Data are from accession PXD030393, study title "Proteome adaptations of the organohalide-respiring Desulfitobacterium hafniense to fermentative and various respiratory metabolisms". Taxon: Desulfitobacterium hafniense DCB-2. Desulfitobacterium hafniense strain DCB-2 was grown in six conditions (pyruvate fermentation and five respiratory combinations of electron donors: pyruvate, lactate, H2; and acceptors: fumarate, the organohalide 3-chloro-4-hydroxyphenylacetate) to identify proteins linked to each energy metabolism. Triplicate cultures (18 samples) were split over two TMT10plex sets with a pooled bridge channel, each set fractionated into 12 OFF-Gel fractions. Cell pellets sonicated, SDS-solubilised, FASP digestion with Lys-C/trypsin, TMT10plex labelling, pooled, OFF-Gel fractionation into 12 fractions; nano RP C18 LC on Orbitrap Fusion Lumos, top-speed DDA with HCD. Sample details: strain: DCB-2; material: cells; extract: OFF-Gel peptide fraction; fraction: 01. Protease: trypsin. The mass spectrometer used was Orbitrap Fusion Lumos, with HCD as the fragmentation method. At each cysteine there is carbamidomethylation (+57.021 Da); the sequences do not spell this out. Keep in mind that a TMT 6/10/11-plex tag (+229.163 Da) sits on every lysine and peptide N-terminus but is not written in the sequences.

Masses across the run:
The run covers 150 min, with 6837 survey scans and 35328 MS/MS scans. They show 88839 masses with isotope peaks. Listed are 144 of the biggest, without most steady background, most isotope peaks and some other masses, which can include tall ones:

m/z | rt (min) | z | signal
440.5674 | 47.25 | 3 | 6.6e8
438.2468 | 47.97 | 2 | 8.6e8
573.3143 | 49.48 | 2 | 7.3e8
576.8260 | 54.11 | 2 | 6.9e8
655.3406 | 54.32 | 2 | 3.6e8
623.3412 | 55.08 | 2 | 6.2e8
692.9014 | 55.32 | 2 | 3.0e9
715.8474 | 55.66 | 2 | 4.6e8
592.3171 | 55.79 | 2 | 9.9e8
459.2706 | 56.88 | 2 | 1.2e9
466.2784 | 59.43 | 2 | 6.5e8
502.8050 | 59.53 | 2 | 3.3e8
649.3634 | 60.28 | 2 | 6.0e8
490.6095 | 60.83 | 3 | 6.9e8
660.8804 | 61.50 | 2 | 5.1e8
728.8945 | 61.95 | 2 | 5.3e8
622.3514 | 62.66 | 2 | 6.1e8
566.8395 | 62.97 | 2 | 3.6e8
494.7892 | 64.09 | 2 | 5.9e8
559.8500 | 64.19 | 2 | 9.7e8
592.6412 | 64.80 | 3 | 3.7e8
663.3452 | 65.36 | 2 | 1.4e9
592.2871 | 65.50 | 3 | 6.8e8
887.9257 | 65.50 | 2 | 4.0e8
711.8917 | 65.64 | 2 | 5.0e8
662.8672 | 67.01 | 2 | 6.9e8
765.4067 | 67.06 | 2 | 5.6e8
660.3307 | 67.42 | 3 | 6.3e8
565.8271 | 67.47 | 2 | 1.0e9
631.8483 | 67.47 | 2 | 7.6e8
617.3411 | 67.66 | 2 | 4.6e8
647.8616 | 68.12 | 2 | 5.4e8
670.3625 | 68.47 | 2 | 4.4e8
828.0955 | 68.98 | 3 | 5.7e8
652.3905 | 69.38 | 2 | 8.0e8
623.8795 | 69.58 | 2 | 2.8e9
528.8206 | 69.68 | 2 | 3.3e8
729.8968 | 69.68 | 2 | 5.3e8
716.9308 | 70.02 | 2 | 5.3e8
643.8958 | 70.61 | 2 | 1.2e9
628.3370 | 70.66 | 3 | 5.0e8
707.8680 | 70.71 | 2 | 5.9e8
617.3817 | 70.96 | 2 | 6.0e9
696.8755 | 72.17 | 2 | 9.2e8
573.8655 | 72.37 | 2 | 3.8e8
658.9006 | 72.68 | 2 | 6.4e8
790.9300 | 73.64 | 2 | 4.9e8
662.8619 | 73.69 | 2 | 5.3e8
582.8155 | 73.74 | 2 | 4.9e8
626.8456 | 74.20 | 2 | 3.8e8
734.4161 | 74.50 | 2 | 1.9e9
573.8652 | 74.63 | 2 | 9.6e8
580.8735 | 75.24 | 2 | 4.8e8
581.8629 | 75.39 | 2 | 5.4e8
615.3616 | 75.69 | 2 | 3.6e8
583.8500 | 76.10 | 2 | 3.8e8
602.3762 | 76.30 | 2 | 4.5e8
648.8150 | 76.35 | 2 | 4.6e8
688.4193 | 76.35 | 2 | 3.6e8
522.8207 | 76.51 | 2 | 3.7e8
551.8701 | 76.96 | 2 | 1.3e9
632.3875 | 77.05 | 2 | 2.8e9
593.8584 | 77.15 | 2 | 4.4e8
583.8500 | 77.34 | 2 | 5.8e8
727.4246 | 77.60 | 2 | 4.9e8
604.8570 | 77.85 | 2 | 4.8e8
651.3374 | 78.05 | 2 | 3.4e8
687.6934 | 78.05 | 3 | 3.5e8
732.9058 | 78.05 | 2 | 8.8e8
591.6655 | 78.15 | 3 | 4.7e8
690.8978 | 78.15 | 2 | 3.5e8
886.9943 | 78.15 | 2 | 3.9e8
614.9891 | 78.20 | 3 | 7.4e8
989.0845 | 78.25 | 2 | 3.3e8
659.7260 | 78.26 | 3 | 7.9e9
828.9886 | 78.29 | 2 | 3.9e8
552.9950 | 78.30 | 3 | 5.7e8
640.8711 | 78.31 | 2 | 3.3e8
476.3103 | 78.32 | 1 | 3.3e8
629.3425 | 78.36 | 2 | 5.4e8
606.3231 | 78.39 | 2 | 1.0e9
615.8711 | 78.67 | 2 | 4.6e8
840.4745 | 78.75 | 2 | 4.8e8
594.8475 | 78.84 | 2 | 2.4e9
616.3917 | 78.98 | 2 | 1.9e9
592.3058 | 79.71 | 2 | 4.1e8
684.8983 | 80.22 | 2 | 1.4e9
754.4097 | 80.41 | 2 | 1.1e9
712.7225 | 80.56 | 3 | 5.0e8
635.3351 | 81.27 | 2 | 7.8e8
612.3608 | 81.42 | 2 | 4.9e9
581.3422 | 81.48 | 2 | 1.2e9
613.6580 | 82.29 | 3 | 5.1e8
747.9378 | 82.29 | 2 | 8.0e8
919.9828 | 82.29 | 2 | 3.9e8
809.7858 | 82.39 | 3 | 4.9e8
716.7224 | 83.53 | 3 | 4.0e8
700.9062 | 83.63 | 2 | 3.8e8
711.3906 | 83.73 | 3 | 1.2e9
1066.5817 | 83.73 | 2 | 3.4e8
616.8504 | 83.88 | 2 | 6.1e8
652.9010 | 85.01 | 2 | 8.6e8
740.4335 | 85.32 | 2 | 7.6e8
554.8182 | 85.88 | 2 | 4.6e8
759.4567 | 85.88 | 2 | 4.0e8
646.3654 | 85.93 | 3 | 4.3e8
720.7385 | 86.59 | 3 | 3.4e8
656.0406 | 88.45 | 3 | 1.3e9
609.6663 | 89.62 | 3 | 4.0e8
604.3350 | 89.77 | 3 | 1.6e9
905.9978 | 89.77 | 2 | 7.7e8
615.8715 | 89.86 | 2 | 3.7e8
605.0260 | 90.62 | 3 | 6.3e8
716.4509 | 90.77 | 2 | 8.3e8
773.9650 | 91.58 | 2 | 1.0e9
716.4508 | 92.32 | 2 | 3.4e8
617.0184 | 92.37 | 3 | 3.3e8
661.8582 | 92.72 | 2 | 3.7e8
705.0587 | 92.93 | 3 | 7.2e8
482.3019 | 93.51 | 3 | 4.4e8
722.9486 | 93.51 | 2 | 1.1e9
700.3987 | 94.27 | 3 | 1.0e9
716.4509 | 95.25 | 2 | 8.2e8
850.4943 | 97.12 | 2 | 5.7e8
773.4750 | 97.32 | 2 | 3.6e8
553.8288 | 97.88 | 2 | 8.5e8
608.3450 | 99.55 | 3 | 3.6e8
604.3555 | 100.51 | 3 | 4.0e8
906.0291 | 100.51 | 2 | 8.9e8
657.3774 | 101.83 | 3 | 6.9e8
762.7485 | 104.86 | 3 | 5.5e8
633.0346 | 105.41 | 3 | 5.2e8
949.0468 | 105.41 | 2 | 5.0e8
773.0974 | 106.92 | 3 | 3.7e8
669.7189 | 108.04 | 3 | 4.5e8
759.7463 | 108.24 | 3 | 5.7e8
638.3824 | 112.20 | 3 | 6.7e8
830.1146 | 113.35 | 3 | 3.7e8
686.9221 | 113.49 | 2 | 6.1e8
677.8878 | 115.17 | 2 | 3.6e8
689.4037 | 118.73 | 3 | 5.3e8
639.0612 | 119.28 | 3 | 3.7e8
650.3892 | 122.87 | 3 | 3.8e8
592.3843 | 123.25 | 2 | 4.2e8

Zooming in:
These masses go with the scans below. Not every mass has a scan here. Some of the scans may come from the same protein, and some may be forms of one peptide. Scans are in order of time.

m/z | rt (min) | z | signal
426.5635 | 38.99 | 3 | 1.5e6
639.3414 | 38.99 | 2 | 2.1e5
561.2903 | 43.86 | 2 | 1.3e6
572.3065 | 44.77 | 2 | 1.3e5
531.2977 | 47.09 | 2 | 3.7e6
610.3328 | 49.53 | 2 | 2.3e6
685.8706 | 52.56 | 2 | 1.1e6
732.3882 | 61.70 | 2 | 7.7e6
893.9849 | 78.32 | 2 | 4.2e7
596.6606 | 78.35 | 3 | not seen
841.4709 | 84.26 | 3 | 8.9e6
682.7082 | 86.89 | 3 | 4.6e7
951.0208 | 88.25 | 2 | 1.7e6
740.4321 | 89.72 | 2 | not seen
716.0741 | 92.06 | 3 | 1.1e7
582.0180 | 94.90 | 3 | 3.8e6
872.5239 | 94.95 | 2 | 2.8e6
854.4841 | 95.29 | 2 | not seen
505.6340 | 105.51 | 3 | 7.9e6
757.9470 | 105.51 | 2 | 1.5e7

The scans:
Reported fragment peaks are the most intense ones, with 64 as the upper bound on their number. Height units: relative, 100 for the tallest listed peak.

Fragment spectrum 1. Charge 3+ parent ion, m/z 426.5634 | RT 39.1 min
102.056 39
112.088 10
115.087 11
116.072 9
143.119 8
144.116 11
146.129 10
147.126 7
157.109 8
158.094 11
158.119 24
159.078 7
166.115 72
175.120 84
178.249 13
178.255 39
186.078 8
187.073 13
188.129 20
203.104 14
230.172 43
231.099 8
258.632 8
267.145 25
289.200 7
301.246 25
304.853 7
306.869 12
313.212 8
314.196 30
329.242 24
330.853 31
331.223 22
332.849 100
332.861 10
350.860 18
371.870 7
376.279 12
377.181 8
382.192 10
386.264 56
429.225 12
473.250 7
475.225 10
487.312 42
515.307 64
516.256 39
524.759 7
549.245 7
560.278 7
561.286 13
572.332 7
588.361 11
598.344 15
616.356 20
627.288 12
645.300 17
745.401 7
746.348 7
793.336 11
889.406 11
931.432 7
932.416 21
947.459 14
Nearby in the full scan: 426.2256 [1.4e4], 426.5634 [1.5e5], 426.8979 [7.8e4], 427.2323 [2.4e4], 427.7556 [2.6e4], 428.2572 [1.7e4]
Ions assigned:
y1 +R 175.120
y2 +R 331.223
y2²⁺ 166.115
y4²⁺ +SD 267.145
y6²⁺ +TE 382.192
y8²⁺ +GE 475.225
b1 +V 329.242
b2 +G 386.264
b3 +E 515.307
b4 +T 616.356
b5 +E 745.401
b7 +SD 947.459
y1-H2O 157.109
y1-NH3 158.094
y2-H2O 313.212
y2-NH3 314.196
y3-NH3 429.225
y4-NH3 516.256
y4-NH3²⁺ 258.632
y5-NH3 645.300
y6-NH3 746.348
y8-H2O 931.432
y8-NH3 932.416
b4-H2O 598.344
a1 301.246
a3 487.312
a4 588.361
int GE-CO 159.078
int GE 187.073
int ET-CO 203.104
int ET 231.099
E immonium 102.056
R-NH3 immonium 112.088
intact tag 230.172
Candidates:
* VGETESDRR [99%]

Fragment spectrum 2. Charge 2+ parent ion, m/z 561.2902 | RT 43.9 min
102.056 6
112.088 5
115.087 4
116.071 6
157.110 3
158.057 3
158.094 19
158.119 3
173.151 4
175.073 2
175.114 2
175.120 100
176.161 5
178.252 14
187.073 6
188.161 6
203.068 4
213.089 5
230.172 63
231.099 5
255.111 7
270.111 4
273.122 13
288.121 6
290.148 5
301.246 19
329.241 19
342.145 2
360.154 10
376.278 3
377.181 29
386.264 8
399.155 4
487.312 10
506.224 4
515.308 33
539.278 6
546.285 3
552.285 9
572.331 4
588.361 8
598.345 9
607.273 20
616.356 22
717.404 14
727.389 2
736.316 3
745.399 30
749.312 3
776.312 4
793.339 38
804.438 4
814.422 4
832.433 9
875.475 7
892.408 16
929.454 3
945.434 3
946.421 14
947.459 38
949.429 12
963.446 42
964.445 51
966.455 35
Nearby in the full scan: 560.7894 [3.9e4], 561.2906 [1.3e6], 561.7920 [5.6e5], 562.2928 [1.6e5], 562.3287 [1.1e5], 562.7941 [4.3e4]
Against scan 1, this peptide measures about 156.10 Da lighter. Shared peaks include that scan's b1, b2, b3, b4, b5, b7 and y1.
Ions assigned:
y1 +R 175.120
y2 +D 290.148
y3 +S 377.181
y4 +E 506.224
y5 +T 607.273
y6 +E 736.316
y7 +G 793.339
b1 +V 329.241
b2 +G 386.264
b3 +E 515.308
b4 +T 616.356
b5 +E 745.399
b6 +S 832.433
b7 +D 947.459
y1-H2O 157.110
y1-NH3 158.094
y2-NH3 273.122
y3-NH3 360.154
y7-NH3 776.312
b4-H2O 598.345
b5-H2O 727.389
b6-H2O 814.422
b7-H2O 929.454
a1 301.246
a3 487.312
a4 588.361
a5 717.404
a6 804.438
prec-H2O²⁺ 552.285
int SD-CO 175.073
int GE 187.073
int SD 203.068
int ET-H2O 213.089
int ET 231.099
int GET-H2O 270.111
int GET 288.121
E immonium 102.056
R-NH3 immonium 112.088
intact tag 230.172
Candidates:
* VGETESDR [99%]

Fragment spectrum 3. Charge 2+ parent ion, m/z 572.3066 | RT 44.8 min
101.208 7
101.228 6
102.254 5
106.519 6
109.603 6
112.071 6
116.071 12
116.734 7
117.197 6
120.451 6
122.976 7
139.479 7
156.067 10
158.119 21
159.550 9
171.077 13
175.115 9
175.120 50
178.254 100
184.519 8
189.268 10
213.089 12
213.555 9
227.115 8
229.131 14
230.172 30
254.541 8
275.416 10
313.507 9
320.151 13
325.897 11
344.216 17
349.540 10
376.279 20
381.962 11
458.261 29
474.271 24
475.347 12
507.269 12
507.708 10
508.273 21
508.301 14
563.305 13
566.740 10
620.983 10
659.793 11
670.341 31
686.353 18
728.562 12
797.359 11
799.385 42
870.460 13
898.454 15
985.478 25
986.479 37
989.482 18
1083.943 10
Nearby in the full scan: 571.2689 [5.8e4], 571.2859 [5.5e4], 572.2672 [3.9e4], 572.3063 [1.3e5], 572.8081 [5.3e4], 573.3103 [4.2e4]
Ions assigned:
y1 +R 175.120
y4 +EVA 474.271
y6 +PD 686.353
b1 +N 344.216
b2 +N 458.261
b4 +PD 670.341
b5 +E 799.385
b6 +V 898.454
y2-NH3 229.131
a6 870.460
prec-H2O²⁺ 563.305
intact tag 230.172
Candidates:
* NNPDEVAR [99%]

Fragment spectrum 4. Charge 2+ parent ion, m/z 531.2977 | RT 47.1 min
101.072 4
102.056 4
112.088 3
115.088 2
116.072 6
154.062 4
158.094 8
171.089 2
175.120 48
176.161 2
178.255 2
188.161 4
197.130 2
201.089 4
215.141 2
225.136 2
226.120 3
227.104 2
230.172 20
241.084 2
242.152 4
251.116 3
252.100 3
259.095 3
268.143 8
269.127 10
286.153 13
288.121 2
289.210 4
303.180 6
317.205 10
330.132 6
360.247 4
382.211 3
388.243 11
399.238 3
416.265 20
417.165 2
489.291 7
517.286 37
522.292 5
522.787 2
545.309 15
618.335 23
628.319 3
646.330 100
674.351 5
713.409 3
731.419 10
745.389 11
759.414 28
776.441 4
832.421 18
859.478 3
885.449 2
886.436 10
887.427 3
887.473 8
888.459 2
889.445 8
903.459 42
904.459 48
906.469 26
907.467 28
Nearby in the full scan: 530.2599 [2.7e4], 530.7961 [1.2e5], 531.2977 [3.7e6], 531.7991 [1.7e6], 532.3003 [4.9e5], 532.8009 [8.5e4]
Ions assigned:
y1 +R 175.120
y2 +Q 303.180
y3 +I 416.265
y4 +E 545.309
y5 +E 674.351
y6 +A 745.389
b1 +S 317.205
b2 +A 388.243
b3 +E 517.286
b4 +E 646.330
b5 +I 759.414
b6 +Q 887.473
y1-NH3 158.094
y2-NH3 286.153
y3-NH3 399.238
b4-H2O 628.319
a1 289.210
a2 360.247
a3 489.291
a4 618.335
a5 731.419
a6 859.478
prec-H2O²⁺ 522.292
prec-NH3²⁺ 522.787
int AE 201.089
int EE-H2O 241.084
int IQ 242.152
int EE 259.095
int AEE 330.132
Q immonium 101.072
E immonium 102.056
R-NH3 immonium 112.088
intact tag 230.172
Candidates:
* SAEEIQR [99%]

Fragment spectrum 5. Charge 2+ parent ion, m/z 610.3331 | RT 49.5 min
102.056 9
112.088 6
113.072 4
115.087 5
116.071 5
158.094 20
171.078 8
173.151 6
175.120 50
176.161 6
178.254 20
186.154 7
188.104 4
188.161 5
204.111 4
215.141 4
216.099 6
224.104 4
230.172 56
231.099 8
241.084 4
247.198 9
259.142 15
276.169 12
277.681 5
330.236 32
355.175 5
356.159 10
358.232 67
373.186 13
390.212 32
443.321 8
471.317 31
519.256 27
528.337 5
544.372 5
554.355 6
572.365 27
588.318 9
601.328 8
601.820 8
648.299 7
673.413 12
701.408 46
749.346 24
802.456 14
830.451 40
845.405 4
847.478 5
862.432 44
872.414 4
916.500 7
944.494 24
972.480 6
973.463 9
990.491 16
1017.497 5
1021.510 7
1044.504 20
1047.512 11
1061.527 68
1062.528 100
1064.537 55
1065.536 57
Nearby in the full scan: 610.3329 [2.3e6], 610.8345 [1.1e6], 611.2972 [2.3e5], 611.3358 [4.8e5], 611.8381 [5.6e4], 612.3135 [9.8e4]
Ions assigned:
y1 +R 175.120
y2 +T 276.169
y3 +N 390.212
y4 +E 519.256
y5 +E 648.299
y6 +T 749.346
y7 +L 862.432
b1 +Q 358.232
b2 +L 471.317
b3 +T 572.365
b4 +E 701.408
b5 +E 830.451
b6 +N 944.494
y1-NH3 158.094
y2-NH3 259.142
y3-NH3 373.186
y7-NH3 845.405
b3-H2O 554.355
a1 330.236
a2 443.321
a3 544.372
a4 673.413
a5 802.456
a6 916.500
prec-H2O²⁺ 601.328
prec-NH3²⁺ 601.820
int NT-CO 188.104
int LT 215.141
int NT 216.099
int TE 231.099
E immonium 102.056
R-NH3 immonium 112.088
intact tag 230.172
Candidates:
* QLTEENTR [99%]

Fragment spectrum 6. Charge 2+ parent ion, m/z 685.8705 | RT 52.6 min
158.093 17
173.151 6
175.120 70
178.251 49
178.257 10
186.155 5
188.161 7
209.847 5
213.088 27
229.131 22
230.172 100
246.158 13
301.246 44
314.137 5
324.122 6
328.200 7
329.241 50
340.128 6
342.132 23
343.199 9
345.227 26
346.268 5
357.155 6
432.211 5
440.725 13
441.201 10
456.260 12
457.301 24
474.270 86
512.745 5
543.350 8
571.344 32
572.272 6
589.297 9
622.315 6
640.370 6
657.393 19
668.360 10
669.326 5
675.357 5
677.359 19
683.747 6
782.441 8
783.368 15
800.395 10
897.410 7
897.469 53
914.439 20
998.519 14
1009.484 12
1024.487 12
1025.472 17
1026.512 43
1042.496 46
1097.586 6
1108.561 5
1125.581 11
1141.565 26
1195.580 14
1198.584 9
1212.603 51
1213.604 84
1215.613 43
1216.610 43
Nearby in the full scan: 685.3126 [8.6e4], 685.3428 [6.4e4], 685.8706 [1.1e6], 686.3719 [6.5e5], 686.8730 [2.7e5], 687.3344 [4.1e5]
Relative to scan 3, this peptide measures about 227.13 Da heavier. Shared peaks include that scan's y1 and y4. Shifted by that mass: scan 3's b1 to 571.344 (b3 here), b4 to 897.469 (b6 here), b5 to 1026.512 (b7 here), b6 to 1125.581 (b8 here).
Ions assigned:
y1 +R 175.120
y2 +A 246.158
y3 +V 345.227
y4 +E 474.270
y5 +D 589.297
y7 +NP 800.395
y8 +N 914.439
y9 +Q 1042.496
b1 +V 329.241
b2 +Q 457.301
b3 +N 571.344
b5 +NP 782.441
b6 +D 897.469
b7 +E 1026.512
b8 +V 1125.581
y1-NH3 158.093
y2-NH3 229.131
y3-NH3 328.200
y4-H2O 456.260
y5-NH3 572.272
y6-NH3 669.326
y7-NH3 783.368
y8-NH3 897.410
y9-H2O 1024.487
y9-NH3 1025.472
y9-H2O²⁺ 512.745
b4-NH3 668.360
b7-NH3 1009.484
b8-NH3 1108.561
a1 301.246
a3 543.350
a7 998.519
a8 1097.586
prec-NH3²⁺ 677.359
int PD 213.088
int PDE-H2O 324.122
int PDE 342.132
int QNN 357.155
int PDEV 441.201
intact tag 230.172
Candidates:
* VQNNPDEVAR [99%]

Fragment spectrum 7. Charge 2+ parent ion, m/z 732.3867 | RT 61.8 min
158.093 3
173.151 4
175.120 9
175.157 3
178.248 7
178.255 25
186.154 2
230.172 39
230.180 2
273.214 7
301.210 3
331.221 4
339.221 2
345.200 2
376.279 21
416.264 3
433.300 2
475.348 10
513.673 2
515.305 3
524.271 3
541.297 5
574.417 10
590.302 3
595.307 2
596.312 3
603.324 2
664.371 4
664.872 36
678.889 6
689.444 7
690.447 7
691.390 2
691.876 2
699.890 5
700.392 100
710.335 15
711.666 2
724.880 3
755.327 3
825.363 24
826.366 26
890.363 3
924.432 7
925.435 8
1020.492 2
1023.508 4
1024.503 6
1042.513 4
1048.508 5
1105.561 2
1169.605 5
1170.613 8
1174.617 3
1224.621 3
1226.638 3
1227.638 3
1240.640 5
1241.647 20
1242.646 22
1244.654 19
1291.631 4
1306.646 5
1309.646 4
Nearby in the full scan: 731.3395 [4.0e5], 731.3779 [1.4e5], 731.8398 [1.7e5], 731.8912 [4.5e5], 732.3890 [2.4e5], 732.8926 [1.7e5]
Ions assigned:
y1 +R 175.120
y3 +QI 416.264
y10 1105.561
b4 590.302
b8 1048.508
y1-NH3 158.093
a1 331.221
intact tag 230.172
Candidates:
* EGSSITEDQIR [90%]

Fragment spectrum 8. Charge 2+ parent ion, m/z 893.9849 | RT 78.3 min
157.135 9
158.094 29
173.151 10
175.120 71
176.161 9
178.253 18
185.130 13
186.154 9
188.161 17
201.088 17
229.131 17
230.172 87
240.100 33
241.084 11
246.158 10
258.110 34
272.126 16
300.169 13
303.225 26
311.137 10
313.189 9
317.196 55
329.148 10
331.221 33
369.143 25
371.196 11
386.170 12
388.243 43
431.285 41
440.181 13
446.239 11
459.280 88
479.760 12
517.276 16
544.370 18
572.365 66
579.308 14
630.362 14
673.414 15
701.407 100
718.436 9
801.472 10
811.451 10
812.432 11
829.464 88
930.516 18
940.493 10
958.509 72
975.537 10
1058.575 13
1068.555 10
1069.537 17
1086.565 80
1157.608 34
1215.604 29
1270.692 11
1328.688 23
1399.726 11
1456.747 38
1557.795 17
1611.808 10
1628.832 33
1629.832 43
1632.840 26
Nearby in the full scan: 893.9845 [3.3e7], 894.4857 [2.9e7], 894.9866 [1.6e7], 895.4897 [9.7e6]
Ions assigned:
y1 +R 175.120
y2 +A 246.158
y3 +A 317.196
y4 +E 446.239
y5 +A 517.276
y6 +L 630.362
y9²⁺ +EQA 479.760
y11 +EQ 1215.604
y12 +L 1328.688
y13 +A 1399.726
y14 +G 1456.747
b1 +T 331.221
b2 +G 388.243
b3 +A 459.280
b4 +L 572.365
b5 +E 701.407
b6 +Q 829.464
b7 +E 958.509
b8 +Q 1086.565
b9 +A 1157.608
b10 +L 1270.692
y1-NH3 158.094
y2-NH3 229.131
y3-NH3 300.169
b6-H2O 811.451
b7-H2O 940.493
b8-H2O 1068.555
b8-NH3 1069.537
a1 303.225
a3 431.285
a4 544.370
a5 673.414
a6 801.472
a7 930.516
a8 1058.575
int AL-CO 157.135
int AL 185.130
int AE 201.088
int EQ-H2O 240.100
int EQ 258.110
int AEA 272.126
int EQA-H2O 311.137
int QAL 313.189
int EQA 329.148
int LEQ 371.196
int QEQ 386.170
intact tag 230.172
Candidates:
* TGALEQEQALAEAAR [99%]

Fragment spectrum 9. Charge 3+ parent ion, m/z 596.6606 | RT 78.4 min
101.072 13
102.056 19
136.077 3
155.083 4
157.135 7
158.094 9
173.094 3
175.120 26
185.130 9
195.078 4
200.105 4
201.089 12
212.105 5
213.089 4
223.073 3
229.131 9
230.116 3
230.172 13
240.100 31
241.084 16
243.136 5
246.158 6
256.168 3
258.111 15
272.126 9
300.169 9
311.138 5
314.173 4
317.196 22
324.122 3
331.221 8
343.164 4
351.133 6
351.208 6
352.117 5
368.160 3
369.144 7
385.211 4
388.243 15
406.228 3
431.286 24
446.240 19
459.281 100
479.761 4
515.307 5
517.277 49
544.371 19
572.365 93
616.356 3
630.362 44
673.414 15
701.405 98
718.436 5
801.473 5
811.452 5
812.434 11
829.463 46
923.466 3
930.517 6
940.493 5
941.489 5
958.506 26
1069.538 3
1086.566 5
Ions assigned:
y1 +R 175.120
y2 +A 246.158
y3 +A 317.196
y4 +E 446.240
y5 +A 517.277
y6 +L 630.362
y9²⁺ +EQA 479.761
b1 +T 331.221
b2 +G 388.243
b3 +A 459.281
b4 +L 572.365
b5 +E 701.405
b6 +Q 829.463
b7 +E 958.506
b8 +Q 1086.566
y1-NH3 158.094
y2-NH3 229.131
y3-NH3 300.169
y8-H2O²⁺ 406.228
b6-H2O 811.452
b6-NH3 812.434
b7-H2O 940.493
b7-NH3 941.489
b8-NH3 1069.538
a3 431.286
a4 544.371
a5 673.414
a6 801.473
a7 930.517
int AL-CO 157.135
int AE-CO 173.094
int AL 185.130
int QA 200.105
int AE 201.089
int EQ-CO 230.116
int EQ-H2O 240.100
int LE 243.136
int ALA 256.168
int EQ 258.111
int AEA 272.126
int ALE 314.173
int AEAA 343.164
int ALAE 385.211
Q immonium 101.072
E immonium 102.056
intact tag 230.172
Candidates:
* TGALEQEQALAEAAR isolated at M+1 [99%]

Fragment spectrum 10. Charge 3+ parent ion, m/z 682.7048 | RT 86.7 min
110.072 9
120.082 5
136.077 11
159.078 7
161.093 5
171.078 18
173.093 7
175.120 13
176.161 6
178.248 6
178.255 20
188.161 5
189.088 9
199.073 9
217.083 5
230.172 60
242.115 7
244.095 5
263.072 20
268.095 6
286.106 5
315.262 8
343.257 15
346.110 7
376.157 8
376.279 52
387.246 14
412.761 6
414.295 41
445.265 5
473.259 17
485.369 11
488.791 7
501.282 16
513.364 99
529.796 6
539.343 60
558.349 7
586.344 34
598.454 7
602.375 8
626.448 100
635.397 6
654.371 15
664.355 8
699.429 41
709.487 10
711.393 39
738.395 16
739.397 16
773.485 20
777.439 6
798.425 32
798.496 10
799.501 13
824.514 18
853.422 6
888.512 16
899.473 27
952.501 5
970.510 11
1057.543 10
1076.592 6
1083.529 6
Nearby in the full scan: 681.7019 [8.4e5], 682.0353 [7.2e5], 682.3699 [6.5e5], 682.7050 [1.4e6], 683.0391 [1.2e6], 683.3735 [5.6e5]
Ions assigned:
y1 +K 376.279
y2 +Y 539.343
y3 +D 654.371
y4 +G 711.393
y5 +S 798.425
y6 +T 899.473
y7 +A 970.510
y8 +S 1057.543
b1 +I 343.257
b2 +A 414.295
b3 +V 513.364
b4 +I 626.448
b5 +M(ox) 773.485
b6 +D 888.512
b8 +TS 1076.592
y7-H2O 952.501
b5-CH4SO 709.487
b6-CH4SO 824.514
a1 315.262
a3 485.369
a4 598.454
int SA 159.078
int TS-CO 161.093
int TS-H2O 171.078
int AT 173.093
int TS 189.088
int DT-H2O 199.073
int DT 217.083
int M(ox)D 263.072
int IM(ox)D 376.157
Y immonium 136.077
intact tag 230.172
Candidates:
* IAVIM(ox)DTSATSGDYK [99%]

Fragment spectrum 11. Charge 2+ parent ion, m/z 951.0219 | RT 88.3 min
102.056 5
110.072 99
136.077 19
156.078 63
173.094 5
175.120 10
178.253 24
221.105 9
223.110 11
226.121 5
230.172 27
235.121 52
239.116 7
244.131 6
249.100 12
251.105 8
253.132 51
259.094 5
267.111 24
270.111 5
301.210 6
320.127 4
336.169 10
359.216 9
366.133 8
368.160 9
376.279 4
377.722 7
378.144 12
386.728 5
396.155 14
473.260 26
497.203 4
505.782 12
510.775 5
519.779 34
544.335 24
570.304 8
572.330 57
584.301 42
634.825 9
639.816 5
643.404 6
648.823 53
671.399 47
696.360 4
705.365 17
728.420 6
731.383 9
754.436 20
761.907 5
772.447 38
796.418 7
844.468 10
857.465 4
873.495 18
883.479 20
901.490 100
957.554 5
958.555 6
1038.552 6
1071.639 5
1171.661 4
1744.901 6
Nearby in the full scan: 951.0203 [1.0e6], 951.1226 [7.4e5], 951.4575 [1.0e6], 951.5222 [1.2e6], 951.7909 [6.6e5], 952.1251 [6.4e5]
Ions assigned:
y1 +R 175.120
b1 +A 301.210
b5 731.383
b6 +L 844.468
b7 +L 957.554
E immonium 102.056
intact tag 230.172
Candidates:
* AATEELLLAQQEAER [40%]
* something else [60%]

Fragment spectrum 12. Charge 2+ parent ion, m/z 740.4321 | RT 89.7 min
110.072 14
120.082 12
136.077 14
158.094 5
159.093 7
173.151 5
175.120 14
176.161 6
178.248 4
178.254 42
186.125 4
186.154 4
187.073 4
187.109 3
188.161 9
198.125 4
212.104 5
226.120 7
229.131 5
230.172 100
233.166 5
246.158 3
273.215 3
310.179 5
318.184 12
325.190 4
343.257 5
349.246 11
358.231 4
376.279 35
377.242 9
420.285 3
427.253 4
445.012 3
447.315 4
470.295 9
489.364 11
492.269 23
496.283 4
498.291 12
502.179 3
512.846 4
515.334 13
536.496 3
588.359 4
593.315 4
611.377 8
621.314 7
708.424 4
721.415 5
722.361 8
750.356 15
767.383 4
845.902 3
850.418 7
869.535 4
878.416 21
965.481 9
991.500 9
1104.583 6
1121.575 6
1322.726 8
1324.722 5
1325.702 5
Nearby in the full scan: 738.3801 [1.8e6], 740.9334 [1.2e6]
Ions assigned:
y1 +K 376.279
y2 +L 489.364
b1 +F 377.242
b2 +D 492.269
b3 +E 621.314
b4 +E 750.356
b5 +Q 878.416
b6 +I 991.500
b7 +L 1104.583
a1 349.246
a3 593.315
a4 722.361
a5 850.418
int DEEQ 502.179
F immonium 120.082
intact tag 230.172
Candidates:
* FDEEQILK [99%]

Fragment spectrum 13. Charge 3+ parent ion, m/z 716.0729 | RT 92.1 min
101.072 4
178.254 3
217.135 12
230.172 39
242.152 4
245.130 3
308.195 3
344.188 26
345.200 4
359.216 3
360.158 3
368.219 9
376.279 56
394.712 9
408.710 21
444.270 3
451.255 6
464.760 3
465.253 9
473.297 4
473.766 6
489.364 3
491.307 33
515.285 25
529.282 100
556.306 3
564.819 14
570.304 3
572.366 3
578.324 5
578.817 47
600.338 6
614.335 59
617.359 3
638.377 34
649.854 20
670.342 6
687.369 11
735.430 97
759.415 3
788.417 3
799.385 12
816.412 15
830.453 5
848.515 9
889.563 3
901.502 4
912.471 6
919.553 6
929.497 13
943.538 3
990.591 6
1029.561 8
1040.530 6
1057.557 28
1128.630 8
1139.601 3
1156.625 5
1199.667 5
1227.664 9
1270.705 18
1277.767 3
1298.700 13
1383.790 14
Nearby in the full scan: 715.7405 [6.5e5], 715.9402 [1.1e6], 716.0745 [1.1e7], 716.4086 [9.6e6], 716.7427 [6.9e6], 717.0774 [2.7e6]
Ions assigned:
y1 +K 376.279
y2 +D 491.307
y3 +F 638.377
y4 +P 735.430
y4²⁺ 368.219
y5 +L 848.515
y6 +A 919.553
y7 +A 990.591
b1 +E 359.216
b4 +RGD 687.369
b4²⁺ 344.188
b5 +E 816.412
b5²⁺ 408.710
b6 +I 929.497
b6²⁺ 465.253
b7 +Q 1057.557
b7²⁺ 529.282
b8 +V 1156.625
b8²⁺ 578.817
b9 +A 1227.664
b9²⁺ 614.335
b10 +A 1298.700
b10²⁺ 649.854
y2-H2O 473.297
b4-NH3 670.342
b5-NH3 799.385
b6-NH3 912.471
b7-NH3 1040.530
b8-NH3 1139.601
b8-NH3²⁺ 570.304
a5 788.417
a6 901.502
a7 1029.561
a8 1128.630
a9 1199.667
a10 1270.705
int PF-CO 217.135
int IQ 242.152
int PF 245.130
int PFD 360.158
Q immonium 101.072
intact tag 230.172
Candidates:
* ERGDEIQVAALPFDK [99%]

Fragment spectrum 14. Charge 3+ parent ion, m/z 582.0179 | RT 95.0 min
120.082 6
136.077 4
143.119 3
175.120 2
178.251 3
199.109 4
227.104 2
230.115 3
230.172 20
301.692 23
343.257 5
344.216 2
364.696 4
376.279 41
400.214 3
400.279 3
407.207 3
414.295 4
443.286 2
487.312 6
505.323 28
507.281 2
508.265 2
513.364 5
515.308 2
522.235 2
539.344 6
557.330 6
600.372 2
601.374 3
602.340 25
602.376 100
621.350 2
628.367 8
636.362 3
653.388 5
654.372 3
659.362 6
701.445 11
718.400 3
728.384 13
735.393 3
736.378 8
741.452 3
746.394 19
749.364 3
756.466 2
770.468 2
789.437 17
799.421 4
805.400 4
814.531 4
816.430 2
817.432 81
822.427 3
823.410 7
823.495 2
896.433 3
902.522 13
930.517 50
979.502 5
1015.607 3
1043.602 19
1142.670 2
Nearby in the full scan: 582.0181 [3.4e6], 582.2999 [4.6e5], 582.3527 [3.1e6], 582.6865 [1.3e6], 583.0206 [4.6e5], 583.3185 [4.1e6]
Ions assigned:
y1 +K 376.279
y2 +E 505.323
y3 +P 602.376
y3²⁺ 301.692
y4 +V 701.445
y5 +L 814.531
b1 +L 343.257
b2 +G 400.279
b3 +S 487.312
b4 +N(deam) 602.340
b5 +G 659.362
b6 +S 746.394
b7 +A 817.432
b8 +I 930.517
b9 +L 1043.602
b10 +V 1142.670
b6-H2O 728.384
b7-H2O 799.421
a6 718.400
a7 789.437
a8 902.522
a9 1015.607
int PE-CO 199.109
int PE 227.104
intact tag 230.172
Candidates:
* LGSN(deam)GSAILVPEK [98%]

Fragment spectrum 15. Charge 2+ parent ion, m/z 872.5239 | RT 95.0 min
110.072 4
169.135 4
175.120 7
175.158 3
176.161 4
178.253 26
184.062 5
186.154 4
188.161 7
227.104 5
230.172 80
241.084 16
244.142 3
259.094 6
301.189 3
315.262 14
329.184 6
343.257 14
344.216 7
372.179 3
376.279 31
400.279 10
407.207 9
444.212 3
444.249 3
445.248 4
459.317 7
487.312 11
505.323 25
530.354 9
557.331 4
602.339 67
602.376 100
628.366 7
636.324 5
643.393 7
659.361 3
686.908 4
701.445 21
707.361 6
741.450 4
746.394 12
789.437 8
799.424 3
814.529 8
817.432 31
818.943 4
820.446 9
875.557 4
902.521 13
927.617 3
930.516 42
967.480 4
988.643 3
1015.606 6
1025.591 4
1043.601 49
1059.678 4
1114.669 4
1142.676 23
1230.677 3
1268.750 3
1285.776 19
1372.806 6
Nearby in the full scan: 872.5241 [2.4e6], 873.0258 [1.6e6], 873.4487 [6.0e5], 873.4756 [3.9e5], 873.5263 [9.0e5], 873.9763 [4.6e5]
Same neutral mass as scan 14, at another charge and at about the same time. Recurring here: scan 14's b8, b9, b10, y1, y2, y3, y4 and y5.
Ions assigned:
y1 +K 376.279
y2 +E 505.323
y3 +P 602.376
y4 +V 701.445
y5 +L 814.529
y6 +I 927.617
b1 +L 343.257
b2 +G 400.279
b3 +S 487.312
b4 +N(deam) 602.339
b5 +G 659.361
b6 +S 746.394
b7 +A 817.432
b8 +I 930.516
b9 +L 1043.601
b10 +V 1142.676
b7-H2O 799.424
b9-H2O 1025.591
a1 315.262
a3 459.317
a7 789.437
a8 902.521
a9 1015.606
a10 1114.669
int PE 227.104
int GSAI 329.184
intact tag 230.172
Candidates:
* LGSN(deam)GSAILVPEK [99%]

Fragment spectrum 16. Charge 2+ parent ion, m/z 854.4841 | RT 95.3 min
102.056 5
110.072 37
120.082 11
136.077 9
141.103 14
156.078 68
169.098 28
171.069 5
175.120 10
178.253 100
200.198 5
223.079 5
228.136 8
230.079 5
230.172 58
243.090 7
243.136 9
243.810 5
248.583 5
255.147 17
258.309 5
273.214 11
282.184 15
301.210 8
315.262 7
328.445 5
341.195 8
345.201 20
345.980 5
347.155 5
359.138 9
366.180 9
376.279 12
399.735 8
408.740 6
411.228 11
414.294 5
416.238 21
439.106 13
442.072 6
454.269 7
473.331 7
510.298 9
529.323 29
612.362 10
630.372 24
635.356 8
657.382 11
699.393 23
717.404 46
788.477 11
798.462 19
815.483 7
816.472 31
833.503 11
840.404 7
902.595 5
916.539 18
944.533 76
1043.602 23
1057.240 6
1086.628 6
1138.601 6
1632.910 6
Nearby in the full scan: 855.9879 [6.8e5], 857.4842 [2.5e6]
Ions assigned:
y1 +H 156.078
y2 +V 255.147
b1 +D 345.201
b2 +A 416.238
b3 +I 529.323
b4 +T 630.372
b5 +S 717.404
b6 +V 816.472
b7 +Q 944.533
b8 +V 1043.602
y3-H2O 366.180
b4-H2O 612.362
b5-H2O 699.393
b6-H2O 798.462
a6 788.477
a7 916.539
int PA-CO 141.103
int PA 169.098
int VQ 228.136
int IE 243.136
int PAI 282.184
int PAIE 411.228
int PAIEV 510.298
E immonium 102.056
H immonium 110.072
intact tag 230.172
Candidates:
* DAITSVQVPAIEVH [99%]

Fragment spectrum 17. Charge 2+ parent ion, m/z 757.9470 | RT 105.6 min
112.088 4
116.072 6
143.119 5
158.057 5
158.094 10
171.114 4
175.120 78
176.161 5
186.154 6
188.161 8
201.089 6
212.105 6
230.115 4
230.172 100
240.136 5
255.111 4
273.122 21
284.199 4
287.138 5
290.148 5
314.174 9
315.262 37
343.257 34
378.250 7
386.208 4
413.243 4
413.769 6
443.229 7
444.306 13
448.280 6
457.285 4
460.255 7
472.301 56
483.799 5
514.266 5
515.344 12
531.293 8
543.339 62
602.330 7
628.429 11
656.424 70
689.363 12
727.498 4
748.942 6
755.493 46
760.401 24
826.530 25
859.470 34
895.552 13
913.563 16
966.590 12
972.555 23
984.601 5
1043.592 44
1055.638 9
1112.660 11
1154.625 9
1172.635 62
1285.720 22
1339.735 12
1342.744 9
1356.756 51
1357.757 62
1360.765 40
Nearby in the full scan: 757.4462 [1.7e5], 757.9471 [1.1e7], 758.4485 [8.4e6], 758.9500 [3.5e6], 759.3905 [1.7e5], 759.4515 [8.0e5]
Ions assigned:
y1 +R 175.120
y2 +D 290.148
y4 +GI 460.255
y5 +A 531.293
y6 +A 602.330
y7 +S 689.363
y8 +A 760.401
y9 +V 859.470
y10 +I 972.555
y11 +A 1043.592
y12 +E 1172.635
b1 +I 343.257
b2 +E 472.301
b3 +A 543.339
b4 +I 656.424
b5 +V 755.493
b6 +A 826.530
b7 +S 913.563
b8 +A 984.601
b9 +A 1055.638
b10 +G 1112.660
y1-NH3 158.094
y2-NH3 273.122
y3-NH3 386.208
y4-NH3 443.229
y5-NH3 514.266
y12-H2O 1154.625
b7-H2O 895.552
b8-H2O 966.590
a1 315.262
a2 444.306
a3 515.344
a4 628.429
a5 727.498
prec-H2O²⁺ 748.942
int VA-CO 143.119
int VA 171.114
int EA 201.089
int ASA-H2O 212.105
int ASA 230.115
int AIV 284.199
int SAAG 287.138
int EAI 314.174
int EAIV 413.243
R-NH3 immonium 112.088
intact tag 230.172
Candidates:
* IEAIVASAAGIDR [99%]

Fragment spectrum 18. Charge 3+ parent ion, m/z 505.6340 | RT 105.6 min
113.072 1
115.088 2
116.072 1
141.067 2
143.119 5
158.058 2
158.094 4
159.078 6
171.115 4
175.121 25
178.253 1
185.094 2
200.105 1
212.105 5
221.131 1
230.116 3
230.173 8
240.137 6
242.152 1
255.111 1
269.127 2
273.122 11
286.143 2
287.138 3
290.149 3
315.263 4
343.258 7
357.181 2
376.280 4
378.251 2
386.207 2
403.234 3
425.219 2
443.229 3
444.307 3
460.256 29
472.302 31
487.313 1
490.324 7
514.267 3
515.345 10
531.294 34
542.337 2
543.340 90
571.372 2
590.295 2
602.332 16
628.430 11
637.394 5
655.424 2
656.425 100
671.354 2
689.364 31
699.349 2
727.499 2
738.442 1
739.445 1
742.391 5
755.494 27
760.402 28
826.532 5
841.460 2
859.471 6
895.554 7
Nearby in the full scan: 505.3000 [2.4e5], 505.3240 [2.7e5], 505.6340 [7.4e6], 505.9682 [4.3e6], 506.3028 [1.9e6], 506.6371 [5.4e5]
The same neutral mass as scan 17, in a different charge state and at about the same time. The peaks in common include that scan's y1, y2, y4, y5, y6, y7, y8 and y9.
Ions assigned:
y1 +R 175.121
y2 +D 290.149
y3 +I 403.234
y4 +G 460.256
y5 +A 531.294
y6 +A 602.332
y7 +S 689.364
y8 +A 760.402
y9 +V 859.471
b1 +I 343.258
b2 +E 472.302
b3 +A 543.340
b4 +I 656.425
b5 +V 755.494
b6 +A 826.532
y1-NH3 158.094
y2-NH3 273.122
y3-NH3 386.207
y4-NH3 443.229
y5-NH3 514.267
y7-H2O 671.354
y8-H2O 742.391
y9-H2O 841.460
b7-H2O 895.554
a1 315.263
a2 444.307
a3 515.345
a4 628.430
a5 727.499
int AS-H2O 141.067
int VA-CO 143.119
int AS 159.078
int VA 171.115
int AAG 200.105
int ASA-H2O 212.105
int ASA 230.116
int AGI 242.152
int GID 286.143
int SAAG 287.138
int AGID 357.181
intact tag 230.173
Candidates:
* IEAIVASAAGIDR [99%]

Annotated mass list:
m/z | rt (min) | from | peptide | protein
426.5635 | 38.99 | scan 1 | VGETESDRR | Flagellar M-ring protein (B8FTR6)
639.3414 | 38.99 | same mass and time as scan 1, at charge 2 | VGETESDRR | Flagellar M-ring protein (B8FTR6)
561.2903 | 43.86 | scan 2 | VGETESDR | Flagellar M-ring protein (B8FTR6)
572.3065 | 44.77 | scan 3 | NNPDEVAR | Flagellar M-ring protein (B8FTR6)
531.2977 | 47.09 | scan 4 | SAEEIQR | Flagellar M-ring protein (B8FTR6)
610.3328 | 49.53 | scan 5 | QLTEENTR | Flagellar M-ring protein (B8FTR6)
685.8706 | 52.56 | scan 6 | VQNNPDEVAR | Flagellar M-ring protein (B8FTR6)
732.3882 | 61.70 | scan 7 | EGSSITEDQIR | Flagellar M-ring protein (B8FTR6)
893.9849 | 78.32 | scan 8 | TGALEQEQALAEAAR | Flagellar M-ring protein (B8FTR6)
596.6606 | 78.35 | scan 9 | TGALEQEQALAEAAR isolated at M+1 | Flagellar M-ring protein (B8FTR6)
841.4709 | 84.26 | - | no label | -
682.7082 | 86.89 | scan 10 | IAVIM(ox)DTSATSGDYK | menE
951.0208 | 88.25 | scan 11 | AATEELLLAQQEAER (only a guess) | Flagellar M-ring protein (B8FTR6), if the peptide is right
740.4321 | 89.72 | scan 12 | FDEEQILK | menE
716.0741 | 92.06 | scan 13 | ERGDEIQVAALPFDK | Flagellar M-ring protein (B8FTR6)
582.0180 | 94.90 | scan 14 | LGSN(deam)GSAILVPEK | Flagellar M-ring protein (B8FTR6)
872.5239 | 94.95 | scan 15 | LGSN(deam)GSAILVPEK | Flagellar M-ring protein (B8FTR6)
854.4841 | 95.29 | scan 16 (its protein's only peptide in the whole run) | DAITSVQVPAIEVH | aroQ (rests on one peptide)
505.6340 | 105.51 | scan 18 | IEAIVASAAGIDR | Flagellar M-ring protein (B8FTR6)
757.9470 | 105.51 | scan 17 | IEAIVASAAGIDR | Flagellar M-ring protein (B8FTR6)

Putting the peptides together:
- Scans 1, 2, 3, 4, 5, 6, 7, 8, 9, 13, 14, 15, 17 and 18: 11 peptides of Flagellar M-ring protein (Dhaf_4150, B8FTR6). These scans cover residues 78-90, 121-129, 182-192, 242-249, 382-424, 501-507 and 518-527 of its 537 residues. Scan 11 may belong here too.
- Scans 10 and 12: 2 peptides of 2-succinylbenzoate--CoA ligase (menE, B8FTZ1). These scans cover residues 129-143 and 202-209 of its 453 residues.